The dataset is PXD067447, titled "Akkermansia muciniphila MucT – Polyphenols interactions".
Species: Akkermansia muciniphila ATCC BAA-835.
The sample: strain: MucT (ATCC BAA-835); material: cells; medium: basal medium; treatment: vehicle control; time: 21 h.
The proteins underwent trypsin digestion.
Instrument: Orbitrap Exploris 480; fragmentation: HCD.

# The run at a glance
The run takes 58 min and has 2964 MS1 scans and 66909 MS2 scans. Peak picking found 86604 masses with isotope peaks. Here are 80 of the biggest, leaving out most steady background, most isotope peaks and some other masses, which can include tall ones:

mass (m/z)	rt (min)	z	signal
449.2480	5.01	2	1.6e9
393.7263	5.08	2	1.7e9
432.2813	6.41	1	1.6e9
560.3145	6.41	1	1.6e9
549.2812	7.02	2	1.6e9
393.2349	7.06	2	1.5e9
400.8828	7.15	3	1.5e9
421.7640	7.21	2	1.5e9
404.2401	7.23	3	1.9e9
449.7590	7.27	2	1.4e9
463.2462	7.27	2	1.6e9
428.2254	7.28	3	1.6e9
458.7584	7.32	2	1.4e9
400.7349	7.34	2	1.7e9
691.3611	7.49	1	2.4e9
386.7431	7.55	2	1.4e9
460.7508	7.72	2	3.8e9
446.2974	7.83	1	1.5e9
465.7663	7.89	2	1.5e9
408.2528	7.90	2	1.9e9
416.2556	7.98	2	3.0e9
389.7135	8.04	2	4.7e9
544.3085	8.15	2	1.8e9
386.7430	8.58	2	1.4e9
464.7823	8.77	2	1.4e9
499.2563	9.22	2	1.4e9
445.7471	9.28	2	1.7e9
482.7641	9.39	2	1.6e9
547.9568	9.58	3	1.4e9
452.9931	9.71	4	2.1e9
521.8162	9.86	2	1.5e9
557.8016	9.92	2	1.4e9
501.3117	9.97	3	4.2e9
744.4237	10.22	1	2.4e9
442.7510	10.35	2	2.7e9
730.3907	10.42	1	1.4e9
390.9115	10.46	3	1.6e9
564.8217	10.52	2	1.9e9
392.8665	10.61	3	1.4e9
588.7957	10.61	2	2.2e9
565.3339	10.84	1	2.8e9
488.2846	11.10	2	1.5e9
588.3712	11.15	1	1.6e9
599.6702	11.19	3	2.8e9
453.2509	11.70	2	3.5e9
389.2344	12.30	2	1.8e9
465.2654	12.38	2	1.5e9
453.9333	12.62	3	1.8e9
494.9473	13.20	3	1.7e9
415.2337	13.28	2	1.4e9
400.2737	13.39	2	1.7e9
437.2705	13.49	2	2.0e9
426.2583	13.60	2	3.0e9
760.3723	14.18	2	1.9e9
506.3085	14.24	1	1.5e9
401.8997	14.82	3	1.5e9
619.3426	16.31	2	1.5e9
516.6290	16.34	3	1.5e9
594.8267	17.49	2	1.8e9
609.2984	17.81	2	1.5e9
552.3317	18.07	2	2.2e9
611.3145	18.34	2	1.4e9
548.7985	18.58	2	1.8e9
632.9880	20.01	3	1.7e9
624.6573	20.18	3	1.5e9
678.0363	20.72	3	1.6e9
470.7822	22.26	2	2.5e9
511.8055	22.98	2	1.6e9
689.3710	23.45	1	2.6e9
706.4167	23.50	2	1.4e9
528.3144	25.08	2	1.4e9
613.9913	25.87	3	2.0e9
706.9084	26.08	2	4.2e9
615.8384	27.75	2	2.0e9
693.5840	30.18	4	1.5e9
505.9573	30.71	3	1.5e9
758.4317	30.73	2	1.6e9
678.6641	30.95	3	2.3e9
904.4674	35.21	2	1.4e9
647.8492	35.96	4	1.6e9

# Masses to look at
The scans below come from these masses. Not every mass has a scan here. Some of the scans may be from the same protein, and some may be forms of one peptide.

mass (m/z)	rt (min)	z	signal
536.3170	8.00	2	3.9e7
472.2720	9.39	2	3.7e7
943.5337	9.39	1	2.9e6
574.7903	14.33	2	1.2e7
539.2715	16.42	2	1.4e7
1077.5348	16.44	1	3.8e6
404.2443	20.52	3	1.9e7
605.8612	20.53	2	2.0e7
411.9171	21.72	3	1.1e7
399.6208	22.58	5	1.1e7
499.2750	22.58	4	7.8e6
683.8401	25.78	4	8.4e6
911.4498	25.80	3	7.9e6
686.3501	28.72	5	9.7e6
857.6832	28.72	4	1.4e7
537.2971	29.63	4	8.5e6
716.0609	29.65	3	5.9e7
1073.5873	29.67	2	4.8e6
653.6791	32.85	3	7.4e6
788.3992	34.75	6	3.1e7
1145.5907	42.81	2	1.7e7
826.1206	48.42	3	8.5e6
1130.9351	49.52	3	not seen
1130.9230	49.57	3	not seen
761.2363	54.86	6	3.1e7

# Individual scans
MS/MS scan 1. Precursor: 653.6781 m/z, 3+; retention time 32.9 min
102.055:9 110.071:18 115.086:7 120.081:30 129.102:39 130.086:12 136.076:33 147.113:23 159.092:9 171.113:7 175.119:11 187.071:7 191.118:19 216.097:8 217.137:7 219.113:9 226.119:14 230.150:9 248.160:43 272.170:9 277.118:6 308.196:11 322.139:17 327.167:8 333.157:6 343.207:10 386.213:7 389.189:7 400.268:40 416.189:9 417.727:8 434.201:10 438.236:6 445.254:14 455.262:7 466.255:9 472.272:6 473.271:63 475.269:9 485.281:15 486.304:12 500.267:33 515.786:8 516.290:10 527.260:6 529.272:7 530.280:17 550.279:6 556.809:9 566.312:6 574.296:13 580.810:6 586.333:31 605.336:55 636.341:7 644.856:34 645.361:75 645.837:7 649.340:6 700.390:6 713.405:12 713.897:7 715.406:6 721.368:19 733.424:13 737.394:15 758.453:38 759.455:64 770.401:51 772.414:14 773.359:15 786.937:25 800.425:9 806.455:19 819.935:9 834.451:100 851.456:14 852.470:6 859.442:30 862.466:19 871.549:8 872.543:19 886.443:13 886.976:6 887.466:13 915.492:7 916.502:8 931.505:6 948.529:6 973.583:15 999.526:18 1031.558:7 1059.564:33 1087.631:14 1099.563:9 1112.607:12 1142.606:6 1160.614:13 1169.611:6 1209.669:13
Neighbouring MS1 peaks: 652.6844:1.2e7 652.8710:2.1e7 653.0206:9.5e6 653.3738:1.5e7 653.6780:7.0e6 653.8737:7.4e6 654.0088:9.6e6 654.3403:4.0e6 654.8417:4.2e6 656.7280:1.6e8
Likeliest peptide: EGAEFTRLPVSWTVNPR, very strong, 99%
Peak annotations:
102.055 a1
120.081 immonium F
159.092 immonium W
175.119 y1
187.071 b2
272.170 y2
386.213 y3
485.281 y4
586.333 y5
713.405 y12²⁺
772.414 y6
773.359 b7-H2O
786.937 y13²⁺
851.456 y14²⁺
859.442 y7
886.443 b8-H2O
886.976 y15²⁺
915.492 y16²⁺
1169.611 b11-H2O

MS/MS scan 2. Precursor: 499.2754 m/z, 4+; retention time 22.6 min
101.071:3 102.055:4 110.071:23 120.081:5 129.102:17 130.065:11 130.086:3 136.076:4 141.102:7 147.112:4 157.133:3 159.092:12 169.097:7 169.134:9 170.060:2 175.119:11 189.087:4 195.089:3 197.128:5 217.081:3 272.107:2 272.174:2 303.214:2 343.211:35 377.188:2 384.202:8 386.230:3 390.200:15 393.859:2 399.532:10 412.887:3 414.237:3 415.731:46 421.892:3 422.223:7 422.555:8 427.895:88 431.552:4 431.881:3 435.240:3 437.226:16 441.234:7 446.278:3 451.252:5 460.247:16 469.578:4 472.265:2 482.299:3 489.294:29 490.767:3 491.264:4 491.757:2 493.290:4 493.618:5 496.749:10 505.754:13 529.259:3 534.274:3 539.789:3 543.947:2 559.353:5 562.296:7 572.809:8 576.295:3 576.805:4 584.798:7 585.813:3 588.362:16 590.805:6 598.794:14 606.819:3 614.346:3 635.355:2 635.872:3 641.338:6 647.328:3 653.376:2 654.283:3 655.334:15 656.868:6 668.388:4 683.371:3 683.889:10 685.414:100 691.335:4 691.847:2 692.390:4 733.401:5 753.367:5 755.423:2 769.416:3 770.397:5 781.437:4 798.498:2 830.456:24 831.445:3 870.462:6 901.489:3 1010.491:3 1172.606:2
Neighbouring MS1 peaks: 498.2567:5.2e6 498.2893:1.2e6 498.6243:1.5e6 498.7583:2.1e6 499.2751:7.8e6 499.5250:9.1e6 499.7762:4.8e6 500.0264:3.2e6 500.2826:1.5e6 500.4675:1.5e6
Likeliest peptide: HGSRSEVKEWLPVWKR, very strong, 99%
Peak annotations:
102.055 immonium E
110.071 immonium H
159.092 immonium W
169.134 internal PV-CO
175.119 y1
189.087 internal SE-CO
195.089 b2
197.128 internal PV
217.081 internal SE
303.214 y2
343.211 y5²⁺
377.188 b7²⁺
399.532 b10³⁺
437.226 b11³⁺
441.234 b8²⁺
469.578 b12³⁺
472.265 y3-NH3
489.294 y3
496.749 b9-H2O²⁺
505.754 b9²⁺
588.362 y4
598.794 b10²⁺
655.334 b11²⁺
668.388 y5-NH3
685.414 y5
753.367 b7
798.498 y6
1010.491 b9

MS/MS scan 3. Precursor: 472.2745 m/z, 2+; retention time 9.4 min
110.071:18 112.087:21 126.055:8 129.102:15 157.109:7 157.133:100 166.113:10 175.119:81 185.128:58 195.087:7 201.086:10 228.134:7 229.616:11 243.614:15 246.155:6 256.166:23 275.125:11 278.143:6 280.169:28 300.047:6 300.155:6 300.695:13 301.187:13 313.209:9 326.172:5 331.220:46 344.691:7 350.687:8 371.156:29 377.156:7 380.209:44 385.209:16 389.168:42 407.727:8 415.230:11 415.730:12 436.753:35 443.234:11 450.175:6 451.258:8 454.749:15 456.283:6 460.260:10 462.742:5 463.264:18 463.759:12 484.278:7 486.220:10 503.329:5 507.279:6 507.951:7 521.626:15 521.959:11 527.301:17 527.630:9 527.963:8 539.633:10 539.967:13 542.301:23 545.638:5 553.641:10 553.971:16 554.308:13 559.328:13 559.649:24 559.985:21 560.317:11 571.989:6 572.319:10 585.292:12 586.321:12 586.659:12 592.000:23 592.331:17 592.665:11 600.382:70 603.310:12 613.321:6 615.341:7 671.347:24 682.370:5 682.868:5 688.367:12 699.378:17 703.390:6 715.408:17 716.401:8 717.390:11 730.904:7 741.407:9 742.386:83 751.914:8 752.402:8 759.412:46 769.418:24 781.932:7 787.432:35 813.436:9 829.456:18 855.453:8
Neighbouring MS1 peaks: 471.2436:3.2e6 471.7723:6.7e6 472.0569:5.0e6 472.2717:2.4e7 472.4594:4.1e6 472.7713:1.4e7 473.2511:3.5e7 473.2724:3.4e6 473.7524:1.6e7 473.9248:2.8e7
Likeliest peptide: ALAEVERR, strong, 90%
Peak annotations:
112.087 immonium R-NH3
157.109 y1-H2O
157.133 a2
175.119 y1
185.128 b2
201.086 internal AE
256.166 b3
280.169 y4²⁺
300.155 internal AEV
313.209 y2-H2O
331.220 y2
344.691 y5²⁺
380.209 y6²⁺
385.209 b4
436.753 y7²⁺
443.234 y3-NH3
456.283 a5
460.260 y3
463.264 parent-H2O²⁺
463.759 parent-NH3²⁺
484.278 b5
542.301 y4-NH3
559.328 y4
613.321 b6
671.347 y5-NH3
688.367 y5
741.407 y6-H2O
742.386 y6-NH3
752.402 b7-NH3
759.412 y6
769.418 b7

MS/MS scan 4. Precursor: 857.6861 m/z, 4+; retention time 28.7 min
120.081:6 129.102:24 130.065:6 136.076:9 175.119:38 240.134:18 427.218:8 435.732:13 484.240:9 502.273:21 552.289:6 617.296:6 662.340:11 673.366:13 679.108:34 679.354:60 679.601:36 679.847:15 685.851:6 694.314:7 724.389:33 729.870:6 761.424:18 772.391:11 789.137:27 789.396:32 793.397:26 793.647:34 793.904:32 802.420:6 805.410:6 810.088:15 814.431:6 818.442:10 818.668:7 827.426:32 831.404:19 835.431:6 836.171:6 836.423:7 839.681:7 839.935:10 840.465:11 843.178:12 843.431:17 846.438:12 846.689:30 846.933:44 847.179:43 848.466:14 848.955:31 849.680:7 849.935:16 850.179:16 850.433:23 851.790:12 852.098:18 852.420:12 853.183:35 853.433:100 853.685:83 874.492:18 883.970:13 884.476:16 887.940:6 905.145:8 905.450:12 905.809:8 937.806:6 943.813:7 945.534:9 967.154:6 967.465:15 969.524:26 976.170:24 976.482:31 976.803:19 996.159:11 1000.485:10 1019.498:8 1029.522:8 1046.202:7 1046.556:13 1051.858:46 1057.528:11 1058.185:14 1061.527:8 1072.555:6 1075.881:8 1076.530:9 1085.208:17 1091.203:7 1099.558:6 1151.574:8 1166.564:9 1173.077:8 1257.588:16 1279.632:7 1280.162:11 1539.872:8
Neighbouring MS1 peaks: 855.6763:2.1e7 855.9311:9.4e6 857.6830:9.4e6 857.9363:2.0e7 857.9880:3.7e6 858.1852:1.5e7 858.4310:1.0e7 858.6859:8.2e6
Likeliest peptide: ASVPASSDREGAEFTRLPVSWTVNPRDAANAR, strong, 90%
Peak annotations:
120.081 immonium F
175.119 y1
240.134 b3-H2O
427.218 b9-H2O²⁺
435.732 y8²⁺
484.240 y9-NH3²⁺
502.273 y5
617.296 y6
685.851 y12²⁺
694.314 b14-NH3²⁺
724.389 y19³⁺
793.397 y29⁴⁺
793.647 y29⁴⁺+i
793.904 y29⁴⁺+2i
810.088 y22³⁺
827.426 y15²⁺
831.404 b16²⁺
853.183 parent-H2O⁴⁺
853.433 b24³⁺
883.970 y16²⁺
884.476 y16²⁺+i
887.940 b17²⁺
905.145 y24³⁺
937.806 b26³⁺
967.465 y9-NH3
1000.485 b10
1029.522 b20²⁺
1057.528 y29³⁺
1061.527 b30³⁺
1085.208 b31³⁺
1173.077 b22²⁺
1257.588 b13
1279.632 b24²⁺

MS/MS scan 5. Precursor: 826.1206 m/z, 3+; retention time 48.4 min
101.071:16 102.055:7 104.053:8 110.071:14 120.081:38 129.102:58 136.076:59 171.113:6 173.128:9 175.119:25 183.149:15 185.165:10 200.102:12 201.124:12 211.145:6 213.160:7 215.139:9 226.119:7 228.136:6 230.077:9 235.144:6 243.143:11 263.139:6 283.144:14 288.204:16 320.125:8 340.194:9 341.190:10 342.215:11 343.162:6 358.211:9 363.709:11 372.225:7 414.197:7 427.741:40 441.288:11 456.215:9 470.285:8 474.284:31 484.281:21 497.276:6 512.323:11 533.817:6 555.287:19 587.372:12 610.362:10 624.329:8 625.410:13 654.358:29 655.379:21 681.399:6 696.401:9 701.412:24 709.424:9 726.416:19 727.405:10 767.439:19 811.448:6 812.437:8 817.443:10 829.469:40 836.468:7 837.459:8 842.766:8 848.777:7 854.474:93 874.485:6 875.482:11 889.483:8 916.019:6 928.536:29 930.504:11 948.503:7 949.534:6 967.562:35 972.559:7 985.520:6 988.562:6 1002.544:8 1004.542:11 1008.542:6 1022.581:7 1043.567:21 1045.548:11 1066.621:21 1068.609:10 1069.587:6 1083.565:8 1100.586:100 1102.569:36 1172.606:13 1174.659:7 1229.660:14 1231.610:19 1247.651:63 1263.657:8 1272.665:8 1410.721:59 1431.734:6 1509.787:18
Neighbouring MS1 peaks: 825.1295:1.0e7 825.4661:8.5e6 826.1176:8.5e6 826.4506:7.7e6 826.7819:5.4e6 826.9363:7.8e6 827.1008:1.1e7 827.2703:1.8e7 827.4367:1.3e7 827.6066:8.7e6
Likeliest peptide: GTKAPSLAQIVYFGDVQNLWIR, very strong, 99%
Peak annotations:
101.071 immonium Q
120.081 immonium F
136.076 immonium Y
173.128 internal SL-CO
175.119 y1
185.165 internal IV-CO
200.102 internal AQ
201.124 internal SL
213.160 internal IV
228.136 b5²⁺
263.139 b6-NH3²⁺
288.204 y2
320.125 internal FGD
340.194 b4-H2O
343.162 internal DVQ
358.211 b4
363.709 b8²⁺
427.741 b9²⁺
474.284 y3
484.281 b10²⁺
497.276 internal PSLAQ
533.817 b11²⁺
587.372 y4
624.329 y10²⁺
655.379 b7
701.412 y5
726.416 b8
812.437 y6-NH3
829.469 y6
836.468 b9-H2O
837.459 b9-NH3
854.474 b9
928.536 y7
967.562 b10
1002.544 y17-H2O²⁺
1043.567 y8
1066.621 b11
1083.565 y9-NH3
1100.586 y9
1229.660 y10-H2O
1247.651 y10
1410.721 y11
1509.787 y12

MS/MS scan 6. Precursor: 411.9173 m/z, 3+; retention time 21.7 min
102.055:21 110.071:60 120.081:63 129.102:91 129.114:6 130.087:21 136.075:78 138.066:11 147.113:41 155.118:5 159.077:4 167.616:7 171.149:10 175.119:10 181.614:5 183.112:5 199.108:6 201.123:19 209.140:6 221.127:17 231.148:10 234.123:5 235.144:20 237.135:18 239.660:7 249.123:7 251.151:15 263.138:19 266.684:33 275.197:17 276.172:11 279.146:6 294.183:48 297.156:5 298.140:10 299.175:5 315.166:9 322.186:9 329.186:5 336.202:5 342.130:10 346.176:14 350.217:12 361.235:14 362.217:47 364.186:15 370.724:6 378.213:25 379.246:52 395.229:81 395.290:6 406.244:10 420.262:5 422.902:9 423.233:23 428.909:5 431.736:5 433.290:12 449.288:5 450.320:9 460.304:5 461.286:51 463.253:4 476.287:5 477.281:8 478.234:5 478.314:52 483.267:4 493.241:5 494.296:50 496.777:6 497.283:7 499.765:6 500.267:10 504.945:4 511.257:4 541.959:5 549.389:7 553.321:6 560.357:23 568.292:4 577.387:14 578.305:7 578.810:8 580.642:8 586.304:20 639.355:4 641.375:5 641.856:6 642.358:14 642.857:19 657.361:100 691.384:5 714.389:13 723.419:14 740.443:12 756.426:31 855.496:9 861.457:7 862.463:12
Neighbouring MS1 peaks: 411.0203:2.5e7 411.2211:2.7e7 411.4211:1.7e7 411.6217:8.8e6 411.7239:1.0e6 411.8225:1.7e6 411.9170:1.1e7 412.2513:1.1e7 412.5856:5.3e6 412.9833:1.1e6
Likeliest peptide: KLHVVYVTFK, very strong, 99%
Peak annotations:
110.071 immonium H
120.081 immonium F
129.102 y1-H2O
130.087 y1-NH3
136.075 immonium Y
147.113 y1
181.614 b3-NH3²⁺
183.112 internal VT-H2O
201.123 internal VT
209.140 internal HV-CO
221.127 internal TF-CO
231.148 b4-NH3²⁺
235.144 internal VY-CO
237.135 internal HV
239.660 b4²⁺
249.123 internal TF
251.151 internal LH
263.138 internal VY
276.172 y2-H2O
294.183 y2
329.186 y5²⁺
336.202 internal HVV
346.176 internal YVT-H2O
350.217 internal LHV
361.235 b3-H2O
362.217 b3-NH3
364.186 internal YVT
370.724 b6²⁺
379.246 b3
395.229 y3
406.244 parent-NH3³⁺
420.262 b7²⁺
449.288 internal LHVV
450.320 a4
460.304 b4-H2O
461.286 b4-NH3
463.253 internal VYVT
476.287 y4-H2O
478.314 b4
494.296 y4
496.777 y8²⁺
497.283 y8²⁺+i
511.257 internal YVTF
549.389 a5
553.321 y9²⁺
560.357 b5-NH3
577.387 b5
639.355 y5-H2O
657.361 y5
723.419 b6-NH3
740.443 b6
756.426 y6
855.496 y7
Probably co-isolated: KADPEDIKGVHFKYTFR (5+, m/z 411.02): y1 175.119, b3 315.166, y2 322.186, y3 423.233, y5 714.389, y6 861.457

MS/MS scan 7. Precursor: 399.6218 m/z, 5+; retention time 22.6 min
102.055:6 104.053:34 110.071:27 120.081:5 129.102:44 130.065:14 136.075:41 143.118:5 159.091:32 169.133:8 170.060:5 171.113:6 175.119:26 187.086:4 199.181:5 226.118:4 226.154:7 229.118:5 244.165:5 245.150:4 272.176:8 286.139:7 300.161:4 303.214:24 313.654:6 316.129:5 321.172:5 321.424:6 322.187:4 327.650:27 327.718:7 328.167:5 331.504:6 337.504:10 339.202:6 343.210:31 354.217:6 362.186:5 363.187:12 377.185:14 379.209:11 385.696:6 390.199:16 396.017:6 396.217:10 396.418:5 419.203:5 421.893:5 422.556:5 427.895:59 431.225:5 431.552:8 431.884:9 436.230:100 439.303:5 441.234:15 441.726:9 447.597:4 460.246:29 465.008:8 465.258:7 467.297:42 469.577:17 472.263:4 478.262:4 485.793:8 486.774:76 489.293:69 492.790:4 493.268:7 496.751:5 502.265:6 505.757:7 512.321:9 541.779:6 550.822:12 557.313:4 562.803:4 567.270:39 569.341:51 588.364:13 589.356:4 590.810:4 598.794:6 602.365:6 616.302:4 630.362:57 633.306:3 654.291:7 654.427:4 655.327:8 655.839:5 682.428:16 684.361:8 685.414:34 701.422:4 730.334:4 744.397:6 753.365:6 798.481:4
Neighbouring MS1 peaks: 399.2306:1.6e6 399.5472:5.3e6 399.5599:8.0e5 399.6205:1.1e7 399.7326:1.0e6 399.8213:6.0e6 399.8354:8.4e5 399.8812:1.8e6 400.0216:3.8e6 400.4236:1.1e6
The same neutral mass as scan 2, in a different charge state and at about the same time. Shared peaks include scan 2's b10²⁺, b12³⁺, y1, y2, y3, y4, y5 and y5²⁺.
Likeliest peptide: HGSRSEVKEWLPVWKR, very strong, 99%
Peak annotations:
102.055 immonium E
110.071 immonium H
159.091 immonium W
175.119 y1
245.150 y3²⁺
303.214 y2
327.650 b6²⁺
337.504 b9³⁺
343.210 y5²⁺
377.185 b7²⁺
396.017 parent-H2O⁵⁺
396.217 parent-NH3⁵⁺
396.418 parent-NH3⁵⁺+i
441.234 b8²⁺
447.597 y10³⁺
469.577 b12³⁺
472.263 y3-NH3
489.293 y3
492.790 y7²⁺
496.751 b9-H2O²⁺
505.757 b9²⁺
557.313 y8²⁺
588.364 y4
598.794 b10²⁺
654.291 b6
685.414 y5
744.397 b13-H2O²⁺
753.365 b7
Probably co-isolated: KPGAIYMGGFR (3+, m/z 399.55): b2 226.154, y2 322.187, y3 379.209, y4 436.230, b5 467.297, y5 567.270, b6 630.362, y6 730.334

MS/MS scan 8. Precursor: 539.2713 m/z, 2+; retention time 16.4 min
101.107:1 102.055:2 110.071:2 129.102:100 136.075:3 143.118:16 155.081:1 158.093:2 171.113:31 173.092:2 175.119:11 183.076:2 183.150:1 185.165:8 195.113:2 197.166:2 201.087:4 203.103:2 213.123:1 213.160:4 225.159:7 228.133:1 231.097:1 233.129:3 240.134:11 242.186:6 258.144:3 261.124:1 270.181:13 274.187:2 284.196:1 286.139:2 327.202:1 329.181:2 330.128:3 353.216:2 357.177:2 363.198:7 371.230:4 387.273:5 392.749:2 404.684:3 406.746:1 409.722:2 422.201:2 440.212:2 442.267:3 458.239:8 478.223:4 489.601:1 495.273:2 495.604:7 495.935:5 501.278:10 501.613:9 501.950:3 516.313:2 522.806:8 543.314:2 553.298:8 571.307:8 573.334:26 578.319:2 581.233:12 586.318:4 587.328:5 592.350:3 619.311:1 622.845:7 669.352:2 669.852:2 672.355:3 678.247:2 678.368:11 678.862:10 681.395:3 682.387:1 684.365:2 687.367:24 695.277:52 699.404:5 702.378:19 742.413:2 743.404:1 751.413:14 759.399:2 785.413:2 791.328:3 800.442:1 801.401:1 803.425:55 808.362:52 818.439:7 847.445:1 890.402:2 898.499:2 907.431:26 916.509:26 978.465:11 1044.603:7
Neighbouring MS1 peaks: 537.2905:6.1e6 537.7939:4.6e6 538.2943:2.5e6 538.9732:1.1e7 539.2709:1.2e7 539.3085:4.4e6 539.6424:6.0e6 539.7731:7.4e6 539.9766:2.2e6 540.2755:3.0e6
Likeliest peptide: VAVLNCDSTR, very strong, 99%
Peak annotations:
143.118 a2
158.093 y1-NH3
171.113 b2
175.119 y1
242.186 a3
270.181 b3
284.196 internal AVL
327.202 internal VLN
363.198 y3
404.684 y7²⁺
478.223 y4
581.233 y5
678.247 y6-NH3
695.277 y6
791.328 y7-NH3
808.362 y7
890.402 y8-NH3
907.431 y8
978.465 y9
Probably co-isolated: IKEAEKITEGELVR (3+, m/z 538.97): y2 274.187, b3 371.230, y3 387.273, b4 442.267, y4 516.313, b5 571.307, y5 573.334, b6 699.404, y6 702.378, y7 803.425, y8 916.509, y9 1044.603

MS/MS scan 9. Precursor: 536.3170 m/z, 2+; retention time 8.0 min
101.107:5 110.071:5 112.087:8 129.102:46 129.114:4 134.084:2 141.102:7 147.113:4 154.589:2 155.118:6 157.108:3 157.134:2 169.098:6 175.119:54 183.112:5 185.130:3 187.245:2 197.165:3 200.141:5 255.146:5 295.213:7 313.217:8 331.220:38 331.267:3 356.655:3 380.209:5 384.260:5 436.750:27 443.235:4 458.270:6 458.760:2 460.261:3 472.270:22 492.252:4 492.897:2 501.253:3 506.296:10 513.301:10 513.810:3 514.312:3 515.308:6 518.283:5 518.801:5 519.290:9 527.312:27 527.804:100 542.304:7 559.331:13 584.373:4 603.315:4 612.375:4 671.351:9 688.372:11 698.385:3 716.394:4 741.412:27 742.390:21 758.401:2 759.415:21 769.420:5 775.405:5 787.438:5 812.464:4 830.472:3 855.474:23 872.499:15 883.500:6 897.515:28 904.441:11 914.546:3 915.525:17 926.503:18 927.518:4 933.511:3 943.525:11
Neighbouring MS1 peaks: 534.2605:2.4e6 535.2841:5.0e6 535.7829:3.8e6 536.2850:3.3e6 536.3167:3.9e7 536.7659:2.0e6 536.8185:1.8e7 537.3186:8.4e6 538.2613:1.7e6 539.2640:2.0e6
Compared with scan 3, this peptide measures about 128.09 Da heavier. Shared peaks include scan 3's y1, y2, y3, y4, y5, y6, y6²⁺ and y7²⁺. Moved by the same mass: scan 3's b3 to 384.260 (b4 here), b4 to 513.301 (b5 here), b5 to 612.375 (b6 here), b6 to 741.412 (b7 here), b7 to 897.515 (b8 here).
Likeliest peptide: KALAEVERR, very strong, 99%
Peak annotations:
101.107 a1
112.087 immonium R-NH3
129.114 immonium R
157.108 y1-H2O
157.134 internal AL-CO
175.119 y1
183.112 b2-NH3
185.130 internal AL
200.141 b2
295.213 b3-H2O
331.220 y2
380.209 y6²⁺
384.260 b4
436.750 y7²⁺
443.235 y3-NH3
460.261 y3
472.270 y8²⁺
513.301 b5
527.312 parent-H2O²⁺
527.804 parent-NH3²⁺
542.304 y4-NH3
559.331 y4
584.373 a6
612.375 b6
671.351 y5-NH3
688.372 y5
741.412 b7
742.390 y6-NH3
759.415 y6
855.474 y7-NH3
872.499 y7
897.515 b8
926.503 y8-NH3
943.525 y8

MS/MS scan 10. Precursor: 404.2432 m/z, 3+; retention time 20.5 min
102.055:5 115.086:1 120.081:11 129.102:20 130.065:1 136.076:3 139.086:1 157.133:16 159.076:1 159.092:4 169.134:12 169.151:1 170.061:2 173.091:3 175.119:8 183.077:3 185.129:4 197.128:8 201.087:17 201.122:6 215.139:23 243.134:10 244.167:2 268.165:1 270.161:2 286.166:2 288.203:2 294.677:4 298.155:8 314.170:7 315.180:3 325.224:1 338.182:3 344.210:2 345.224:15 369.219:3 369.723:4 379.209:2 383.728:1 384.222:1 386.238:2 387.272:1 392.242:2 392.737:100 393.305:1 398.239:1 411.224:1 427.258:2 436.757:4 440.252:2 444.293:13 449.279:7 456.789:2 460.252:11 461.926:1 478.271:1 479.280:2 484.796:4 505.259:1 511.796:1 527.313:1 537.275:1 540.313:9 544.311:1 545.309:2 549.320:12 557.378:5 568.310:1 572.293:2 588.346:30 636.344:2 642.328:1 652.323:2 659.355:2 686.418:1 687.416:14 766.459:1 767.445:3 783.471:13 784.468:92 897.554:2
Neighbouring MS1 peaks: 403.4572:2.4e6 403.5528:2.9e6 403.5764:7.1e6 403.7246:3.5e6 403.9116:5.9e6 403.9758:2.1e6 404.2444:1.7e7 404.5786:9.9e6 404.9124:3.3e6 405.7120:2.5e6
Likeliest peptide: LEAIPVKDGLR, very strong, 99%
Peak annotations:
102.055 immonium E
157.133 internal AI-CO
169.134 internal PV-CO
173.091 internal EA-CO
175.119 y1
183.077 internal EA-H2O
185.129 internal AI
197.128 internal PV
201.087 internal EA
215.139 a2
243.134 b2
286.166 y5-NH3²⁺
288.203 y2
294.677 y5²⁺
314.170 b3
325.224 internal PVK
344.210 y6²⁺
345.224 y3
383.728 y7-H2O²⁺
384.222 y7-NH3²⁺
392.737 y7²⁺
398.239 parent-H2O³⁺
411.224 internal EAIP
427.258 b4
440.252 internal PVKD
449.279 y8²⁺
460.252 y4
484.796 y9²⁺
540.313 y10-H2O²⁺
549.320 y10²⁺
588.346 y5
687.416 y6
766.459 y7-H2O
767.445 y7-NH3
784.468 y7
897.554 y8

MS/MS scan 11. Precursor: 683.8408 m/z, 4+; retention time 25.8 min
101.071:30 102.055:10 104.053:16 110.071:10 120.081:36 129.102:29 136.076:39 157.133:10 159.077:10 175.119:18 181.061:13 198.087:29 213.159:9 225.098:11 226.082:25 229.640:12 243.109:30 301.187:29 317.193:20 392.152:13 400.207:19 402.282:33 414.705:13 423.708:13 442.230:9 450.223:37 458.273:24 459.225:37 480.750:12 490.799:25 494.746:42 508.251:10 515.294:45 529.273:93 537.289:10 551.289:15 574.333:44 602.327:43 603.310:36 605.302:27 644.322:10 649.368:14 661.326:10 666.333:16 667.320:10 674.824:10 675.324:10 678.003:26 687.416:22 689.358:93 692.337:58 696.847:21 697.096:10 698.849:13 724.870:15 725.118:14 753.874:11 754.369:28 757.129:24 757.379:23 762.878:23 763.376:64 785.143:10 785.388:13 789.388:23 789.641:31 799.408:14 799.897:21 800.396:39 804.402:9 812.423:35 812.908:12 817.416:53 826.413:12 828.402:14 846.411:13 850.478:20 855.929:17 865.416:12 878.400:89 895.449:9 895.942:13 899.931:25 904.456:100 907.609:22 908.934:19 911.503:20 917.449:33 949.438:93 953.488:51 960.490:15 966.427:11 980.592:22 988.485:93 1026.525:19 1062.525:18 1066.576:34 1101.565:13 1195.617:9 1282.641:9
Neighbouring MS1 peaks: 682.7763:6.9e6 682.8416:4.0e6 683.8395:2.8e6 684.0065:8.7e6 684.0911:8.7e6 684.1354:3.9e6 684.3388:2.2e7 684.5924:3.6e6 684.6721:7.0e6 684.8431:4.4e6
Likeliest peptide: LVIHDAYVDKPMSEMSVQSSGPVSR, very strong, 99%
Peak annotations:
101.071 immonium Q
102.055 immonium E
104.053 immonium M
110.071 immonium H
136.076 immonium Y
175.119 y1
213.159 b2
229.640 y4²⁺
400.207 y8-H2O²⁺
458.273 y4
515.294 y5
602.327 y6
649.368 b6
689.358 y7
799.408 y8-H2O
799.897 b14²⁺
800.396 y8-NH3
812.423 b7
817.416 y8
865.416 b15²⁺
899.931 b16-H2O²⁺
908.934 b16²⁺
911.503 b8
1026.525 b9
Probably co-isolated: LRDGYPGSAALADAYPDAAR (3+, m/z 684.00): y3 317.193, y5 529.273, b5 605.302, y6 692.337, y7 763.376, b8 846.411, y8 878.400, b9 917.449, y9 949.438, b10 988.485, y10 1062.525, b11 1101.565

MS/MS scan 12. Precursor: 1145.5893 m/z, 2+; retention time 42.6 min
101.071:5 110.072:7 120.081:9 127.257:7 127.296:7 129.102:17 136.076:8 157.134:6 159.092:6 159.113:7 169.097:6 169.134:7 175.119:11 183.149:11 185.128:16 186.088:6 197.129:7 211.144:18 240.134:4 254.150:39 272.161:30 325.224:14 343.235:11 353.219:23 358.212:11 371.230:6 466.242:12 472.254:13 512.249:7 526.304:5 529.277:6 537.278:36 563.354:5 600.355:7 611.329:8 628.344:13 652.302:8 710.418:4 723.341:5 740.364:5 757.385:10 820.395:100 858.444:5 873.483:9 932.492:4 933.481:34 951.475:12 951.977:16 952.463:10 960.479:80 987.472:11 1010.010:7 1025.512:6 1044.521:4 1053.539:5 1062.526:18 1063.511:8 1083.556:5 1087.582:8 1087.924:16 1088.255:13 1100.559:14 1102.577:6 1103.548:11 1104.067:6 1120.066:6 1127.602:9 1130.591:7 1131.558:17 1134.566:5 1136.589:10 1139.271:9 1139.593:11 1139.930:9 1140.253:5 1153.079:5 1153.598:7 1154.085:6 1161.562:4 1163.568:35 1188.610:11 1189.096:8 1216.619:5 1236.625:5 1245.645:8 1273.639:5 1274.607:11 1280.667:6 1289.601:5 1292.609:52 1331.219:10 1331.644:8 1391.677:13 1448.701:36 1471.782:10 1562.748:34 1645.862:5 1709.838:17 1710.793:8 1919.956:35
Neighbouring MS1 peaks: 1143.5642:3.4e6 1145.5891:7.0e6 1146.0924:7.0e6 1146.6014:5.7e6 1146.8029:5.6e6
Likeliest peptide: LASVPLFNGVETELPADASFGR, very strong, 99%
Peak annotations:
120.081 immonium F
157.134 a2
169.097 internal PA
169.134 internal VP-CO
175.119 y1
183.149 internal PL-CO
185.128 b2
197.129 internal VP
211.144 internal PL
254.150 b3-H2O
272.161 b3
343.235 a4
353.219 b4-H2O
358.212 internal PLF
371.230 b4
466.242 y4
472.254 internal PLFN
529.277 internal PLFNG
537.278 y5
563.354 b6-H2O
628.344 internal PLFNGV
652.302 y6
710.418 b7-H2O
723.341 y7
820.395 y8
933.481 y9
951.475 y18-H2O²⁺
951.977 y18-NH3²⁺
960.479 y18²⁺
1010.010 y19²⁺
1044.521 y10-H2O
1053.539 y20²⁺
1062.526 y10
1127.602 b11
1136.589 parent-H2O²⁺
1163.568 y11
1274.607 y12-H2O
1292.609 y12
1391.677 y13
1448.701 y14
1562.748 y15
1919.956 y18

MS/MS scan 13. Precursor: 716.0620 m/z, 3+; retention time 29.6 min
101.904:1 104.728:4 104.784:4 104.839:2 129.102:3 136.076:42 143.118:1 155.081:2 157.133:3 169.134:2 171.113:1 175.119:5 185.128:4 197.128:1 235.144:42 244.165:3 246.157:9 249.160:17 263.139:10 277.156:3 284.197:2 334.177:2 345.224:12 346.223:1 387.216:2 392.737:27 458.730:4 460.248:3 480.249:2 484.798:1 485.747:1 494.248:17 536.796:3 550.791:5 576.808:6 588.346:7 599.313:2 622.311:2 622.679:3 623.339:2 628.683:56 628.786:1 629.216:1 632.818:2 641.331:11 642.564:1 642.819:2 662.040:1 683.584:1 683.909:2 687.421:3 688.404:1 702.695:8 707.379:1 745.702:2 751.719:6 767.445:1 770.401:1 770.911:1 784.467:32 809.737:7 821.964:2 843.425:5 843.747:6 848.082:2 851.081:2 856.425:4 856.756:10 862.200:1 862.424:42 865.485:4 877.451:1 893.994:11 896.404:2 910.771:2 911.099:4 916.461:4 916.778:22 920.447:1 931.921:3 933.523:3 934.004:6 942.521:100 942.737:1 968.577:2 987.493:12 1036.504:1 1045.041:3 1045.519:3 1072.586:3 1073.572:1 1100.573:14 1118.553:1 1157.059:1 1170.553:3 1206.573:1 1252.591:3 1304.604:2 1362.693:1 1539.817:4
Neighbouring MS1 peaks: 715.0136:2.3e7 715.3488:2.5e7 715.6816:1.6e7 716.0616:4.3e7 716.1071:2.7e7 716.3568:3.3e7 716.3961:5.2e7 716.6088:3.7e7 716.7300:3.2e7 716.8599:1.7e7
Against scan 10, the neutral mass is about 935.46 Da heavier. Recurring here: that scan's y1, y3, y4, y5, y6, y7, y7²⁺ and y9²⁺. Shifted by that mass: scan 10's b4 to 1362.693 (b12 here).
Likeliest peptide: YVPGSFERLEAIPVKDGLR, very strong, 99%
Peak annotations:
136.076 immonium Y
143.118 internal GL-CO
155.081 internal PG
157.133 internal AI-CO
169.134 internal VP-CO
171.113 internal GL
175.119 y1
185.128 internal AI
197.128 internal VP
235.144 a2
263.139 b2
345.224 y3
392.737 y7²⁺
460.248 y4
484.798 y9²⁺
588.346 y5
628.683 y17³⁺
683.909 y12²⁺
687.421 y6
767.445 y7-NH3
770.911 b14-H2O²⁺
784.467 y7
821.964 y14²⁺
865.485 y15²⁺
893.994 y16²⁺
933.523 y17-H2O²⁺
934.004 y17-NH3²⁺
942.521 y17²⁺
1362.693 b12

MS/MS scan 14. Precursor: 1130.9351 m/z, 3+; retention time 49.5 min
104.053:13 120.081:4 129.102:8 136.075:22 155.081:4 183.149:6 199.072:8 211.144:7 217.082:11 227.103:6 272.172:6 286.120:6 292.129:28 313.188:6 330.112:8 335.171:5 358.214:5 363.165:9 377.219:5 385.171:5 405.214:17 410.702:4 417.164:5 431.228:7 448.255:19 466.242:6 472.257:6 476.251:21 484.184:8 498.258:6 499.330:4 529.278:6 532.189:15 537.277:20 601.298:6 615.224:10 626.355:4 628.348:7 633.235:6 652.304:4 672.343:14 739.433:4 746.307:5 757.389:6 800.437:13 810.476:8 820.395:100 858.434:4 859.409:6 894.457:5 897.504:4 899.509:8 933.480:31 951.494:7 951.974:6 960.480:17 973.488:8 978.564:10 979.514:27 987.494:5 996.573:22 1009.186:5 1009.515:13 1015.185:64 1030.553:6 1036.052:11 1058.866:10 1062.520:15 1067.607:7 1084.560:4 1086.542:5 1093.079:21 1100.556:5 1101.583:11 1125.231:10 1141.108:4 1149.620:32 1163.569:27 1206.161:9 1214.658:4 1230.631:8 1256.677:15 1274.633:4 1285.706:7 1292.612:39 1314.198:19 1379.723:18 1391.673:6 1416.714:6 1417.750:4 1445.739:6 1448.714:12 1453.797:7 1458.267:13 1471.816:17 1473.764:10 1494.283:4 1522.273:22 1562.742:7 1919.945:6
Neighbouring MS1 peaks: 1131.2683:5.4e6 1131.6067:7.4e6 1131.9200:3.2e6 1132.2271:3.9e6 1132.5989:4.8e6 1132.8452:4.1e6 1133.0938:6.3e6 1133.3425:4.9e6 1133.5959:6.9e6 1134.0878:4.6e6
Against scan 12, this peptide measures about 1100.62 Da heavier. The peaks in common include scan 12's y10, y11, y12, y13, y14, y15, y18 and y18²⁺.
Likeliest peptide: GAYLAPTDALKLASVPLFNGVETELPADASFGR, strong, 90%
Peak annotations:
120.081 immonium F
136.075 immonium Y
183.149 internal PL-CO
211.144 internal PL
292.129 b3
358.214 internal PLF
363.165 internal ASFG
377.219 a4
385.171 internal APTD
405.214 b4
410.702 y8²⁺
448.255 a5
466.242 y4
472.257 internal PLFN
476.251 b5
498.258 internal PTDAL
529.278 internal PLFNG
537.277 y5
626.355 internal PTDALK
628.348 internal PLFNGV
652.304 y6
820.395 y8
933.480 y9
951.974 y18-NH3²⁺
960.480 y18²⁺
973.488 b10
1062.520 y10
1084.560 b11-NH3
1101.583 b11
1163.569 y11
1285.706 b13
1292.612 y12
1391.673 y13
1448.714 y14
1453.797 b15-H2O
1458.267 y28²⁺
1471.816 b15
1562.742 y15
1919.945 y18
Probably co-isolated: ESMPGMMDTILNLGLNEKSVEAMVKATNNPR (3+, m/z 1130.89): b2 217.082, y2 272.172, b6 633.235, y6 672.343, y7 800.437, y8 899.509, y11 1230.631

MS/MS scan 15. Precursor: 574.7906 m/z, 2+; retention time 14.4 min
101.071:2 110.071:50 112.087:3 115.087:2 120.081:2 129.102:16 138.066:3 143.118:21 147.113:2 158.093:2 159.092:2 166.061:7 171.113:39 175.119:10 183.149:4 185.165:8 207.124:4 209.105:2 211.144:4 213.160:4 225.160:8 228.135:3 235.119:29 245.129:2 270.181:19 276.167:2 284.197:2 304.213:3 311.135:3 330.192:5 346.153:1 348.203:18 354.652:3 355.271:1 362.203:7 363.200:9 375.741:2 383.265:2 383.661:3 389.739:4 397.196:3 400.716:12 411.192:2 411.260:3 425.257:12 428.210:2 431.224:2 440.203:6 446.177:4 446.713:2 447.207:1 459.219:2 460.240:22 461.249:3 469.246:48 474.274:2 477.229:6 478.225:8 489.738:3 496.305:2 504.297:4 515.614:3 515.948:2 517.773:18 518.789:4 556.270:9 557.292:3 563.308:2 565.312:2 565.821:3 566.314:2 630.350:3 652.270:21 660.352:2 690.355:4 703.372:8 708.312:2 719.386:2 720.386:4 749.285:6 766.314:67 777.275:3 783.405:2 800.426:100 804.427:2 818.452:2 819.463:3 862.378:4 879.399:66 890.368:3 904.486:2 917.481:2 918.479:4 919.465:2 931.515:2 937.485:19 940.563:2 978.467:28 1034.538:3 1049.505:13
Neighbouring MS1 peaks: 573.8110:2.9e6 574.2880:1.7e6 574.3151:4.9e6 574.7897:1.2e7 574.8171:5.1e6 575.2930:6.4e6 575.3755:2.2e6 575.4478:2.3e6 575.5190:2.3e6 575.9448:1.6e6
Relative to scan 8, the neutral mass is about 71.04 Da heavier. Recurring here: scan 8's b2, b3, y1, y3 and y4. Moved by the same mass, divided by the ion's charge: that scan's y5 to 652.270, y6 to 766.314, y7 to 879.399, y7²⁺ to 440.203, y8 to 978.467.
Likeliest peptide: VAVLNC[Propionamide]DSTR, strong, 90%
Peak annotations:
112.087 immonium R-NH3
143.118 a2
158.093 y1-NH3
171.113 b2
175.119 y1
270.181 b3
276.167 y2
284.197 internal AVL
355.271 a4
363.200 y3
383.265 b4
383.661 y6²⁺
440.203 y7²⁺
478.225 y4
489.738 y8²⁺
652.270 y5
749.285 y6-NH3
766.314 y6
862.378 y7-NH3
879.399 y7
978.467 y8
1049.505 y9

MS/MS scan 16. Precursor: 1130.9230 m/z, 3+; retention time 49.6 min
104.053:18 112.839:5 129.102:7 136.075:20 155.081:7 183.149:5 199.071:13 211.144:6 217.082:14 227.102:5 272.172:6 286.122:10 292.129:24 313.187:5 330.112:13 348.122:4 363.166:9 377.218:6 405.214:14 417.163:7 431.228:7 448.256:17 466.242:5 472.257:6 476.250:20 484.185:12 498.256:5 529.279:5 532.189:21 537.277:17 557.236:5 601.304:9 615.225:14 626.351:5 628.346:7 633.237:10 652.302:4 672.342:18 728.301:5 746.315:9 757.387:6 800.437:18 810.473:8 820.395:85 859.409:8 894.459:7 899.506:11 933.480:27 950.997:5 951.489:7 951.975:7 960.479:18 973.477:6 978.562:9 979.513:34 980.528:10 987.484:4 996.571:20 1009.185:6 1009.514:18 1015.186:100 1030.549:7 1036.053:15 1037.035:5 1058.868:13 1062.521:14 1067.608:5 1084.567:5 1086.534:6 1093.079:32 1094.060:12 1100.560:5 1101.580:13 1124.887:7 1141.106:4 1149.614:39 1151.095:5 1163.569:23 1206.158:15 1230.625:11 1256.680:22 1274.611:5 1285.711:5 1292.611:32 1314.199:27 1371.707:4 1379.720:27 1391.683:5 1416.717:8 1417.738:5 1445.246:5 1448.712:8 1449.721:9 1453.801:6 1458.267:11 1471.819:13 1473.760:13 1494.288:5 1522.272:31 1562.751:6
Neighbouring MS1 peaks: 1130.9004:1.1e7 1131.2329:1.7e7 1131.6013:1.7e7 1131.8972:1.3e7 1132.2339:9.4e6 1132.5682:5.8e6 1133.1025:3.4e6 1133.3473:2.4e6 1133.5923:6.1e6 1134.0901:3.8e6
The same precursor as scan 14 and at about the same time. Shared peaks include that scan's y10, y11, y12, y13, y14, y15, y18²⁺ and y28²⁺.
Likeliest peptide: GAYLAPTDALKLASVPLFNGVETELPADASFGR, very strong, 99%
Peak annotations:
136.075 immonium Y
292.129 b3
363.166 internal ASFG
377.218 a4
405.214 b4
448.256 a5
466.242 y4
472.257 internal PLFN
476.250 b5
498.256 internal PTDAL
529.279 internal PLFNG
537.277 y5
626.351 internal PTDALK
628.346 internal PLFNGV
652.302 y6
820.395 y8
933.480 y9
951.975 y18-NH3²⁺
960.479 y18²⁺
1062.521 y10
1084.567 b11-NH3
1163.569 y11
1274.611 y12-H2O
1285.711 b13
1292.611 y12
1391.683 y13
1448.712 y14
1449.721 y14+i
1453.801 b15-H2O
1458.267 y28²⁺
1471.819 b15
1562.751 y15
Probably co-isolated: ESMPGMMDTILNLGLNEKSVEAMVKATNNPR (3+, m/z 1130.89): b2 217.082, y2 272.172, b3 348.122, y5 601.304, b6 633.237, y6 672.342, y7 800.437, y8 899.506, y9 1030.549, y10 1101.580, y11 1230.625, y13 1416.717

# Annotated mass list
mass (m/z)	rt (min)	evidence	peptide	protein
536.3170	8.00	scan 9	KALAEVERR	Glycosyl hydrolase family 98 putative carbohydrate binding module (B2UKY7)
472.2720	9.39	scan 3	ALAEVERR	Glycosyl hydrolase family 98 putative carbohydrate binding module (B2UKY7)
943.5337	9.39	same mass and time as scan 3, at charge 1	ALAEVERR	Glycosyl hydrolase family 98 putative carbohydrate binding module (B2UKY7)
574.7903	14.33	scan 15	VAVLNC[Propionamide]DSTR	Glycosyl hydrolase family 98 putative carbohydrate binding module (B2UKY7)
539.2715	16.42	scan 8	VAVLNCDSTR	Glycosyl hydrolase family 98 putative carbohydrate binding module (B2UKY7)
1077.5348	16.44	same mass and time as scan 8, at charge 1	VAVLNCDSTR	Glycosyl hydrolase family 98 putative carbohydrate binding module (B2UKY7)
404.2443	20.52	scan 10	LEAIPVKDGLR	Glycosyl hydrolase family 98 putative carbohydrate binding module (B2UKY7)
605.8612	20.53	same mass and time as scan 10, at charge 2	LEAIPVKDGLR	Glycosyl hydrolase family 98 putative carbohydrate binding module (B2UKY7)
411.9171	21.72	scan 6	KLHVVYVTFK	Glycosyl hydrolase family 98 putative carbohydrate binding module (B2UKY7)
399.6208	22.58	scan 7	HGSRSEVKEWLPVWKR	Glycosyl hydrolase family 98 putative carbohydrate binding module (B2UKY7)
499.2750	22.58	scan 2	HGSRSEVKEWLPVWKR	Glycosyl hydrolase family 98 putative carbohydrate binding module (B2UKY7)
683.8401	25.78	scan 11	LVIHDAYVDKPMSEMSVQSSGPVSR	Glycosyl hydrolase family 98 putative carbohydrate binding module (B2UKY7)
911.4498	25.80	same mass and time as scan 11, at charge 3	LVIHDAYVDKPMSEMSVQSSGPVSR	Glycosyl hydrolase family 98 putative carbohydrate binding module (B2UKY7)
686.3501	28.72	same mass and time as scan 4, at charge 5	ASVPASSDREGAEFTRLPVSWTVNPRDAANAR	Glycosyl hydrolase family 98 putative carbohydrate binding module (B2UKY7)
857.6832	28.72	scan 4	ASVPASSDREGAEFTRLPVSWTVNPRDAANAR	Glycosyl hydrolase family 98 putative carbohydrate binding module (B2UKY7)
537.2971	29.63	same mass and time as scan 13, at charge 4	YVPGSFERLEAIPVKDGLR	Glycosyl hydrolase family 98 putative carbohydrate binding module (B2UKY7)
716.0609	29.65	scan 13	YVPGSFERLEAIPVKDGLR	Glycosyl hydrolase family 98 putative carbohydrate binding module (B2UKY7)
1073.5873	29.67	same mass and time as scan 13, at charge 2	YVPGSFERLEAIPVKDGLR	Glycosyl hydrolase family 98 putative carbohydrate binding module (B2UKY7)
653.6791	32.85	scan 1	EGAEFTRLPVSWTVNPR	Glycosyl hydrolase family 98 putative carbohydrate binding module (B2UKY7)
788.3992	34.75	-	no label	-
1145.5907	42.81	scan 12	LASVPLFNGVETELPADASFGR	Glycosyl hydrolase family 98 putative carbohydrate binding module (B2UKY7)
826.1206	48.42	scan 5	GTKAPSLAQIVYFGDVQNLWIR	Glycosyl hydrolase family 98 putative carbohydrate binding module (B2UKY7)
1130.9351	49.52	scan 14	GAYLAPTDALKLASVPLFNGVETELPADASFGR	Glycosyl hydrolase family 98 putative carbohydrate binding module (B2UKY7)
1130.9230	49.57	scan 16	GAYLAPTDALKLASVPLFNGVETELPADASFGR	Glycosyl hydrolase family 98 putative carbohydrate binding module (B2UKY7)
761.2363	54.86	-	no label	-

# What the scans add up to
- Scans 1, 2, 3, 4, 5, 6, 7, 8, 9, 10, 11, 12, 13, 14, 15 and 16: 13 peptides of Glycosyl hydrolase family 98 putative carbohydrate binding module (Amuc_1438, B2UKY7). These scans cover residues 35-66, 85-94, 141-165, 291-323, 328-346, 405-414, 427-448 and 456-480 of its 639 residues.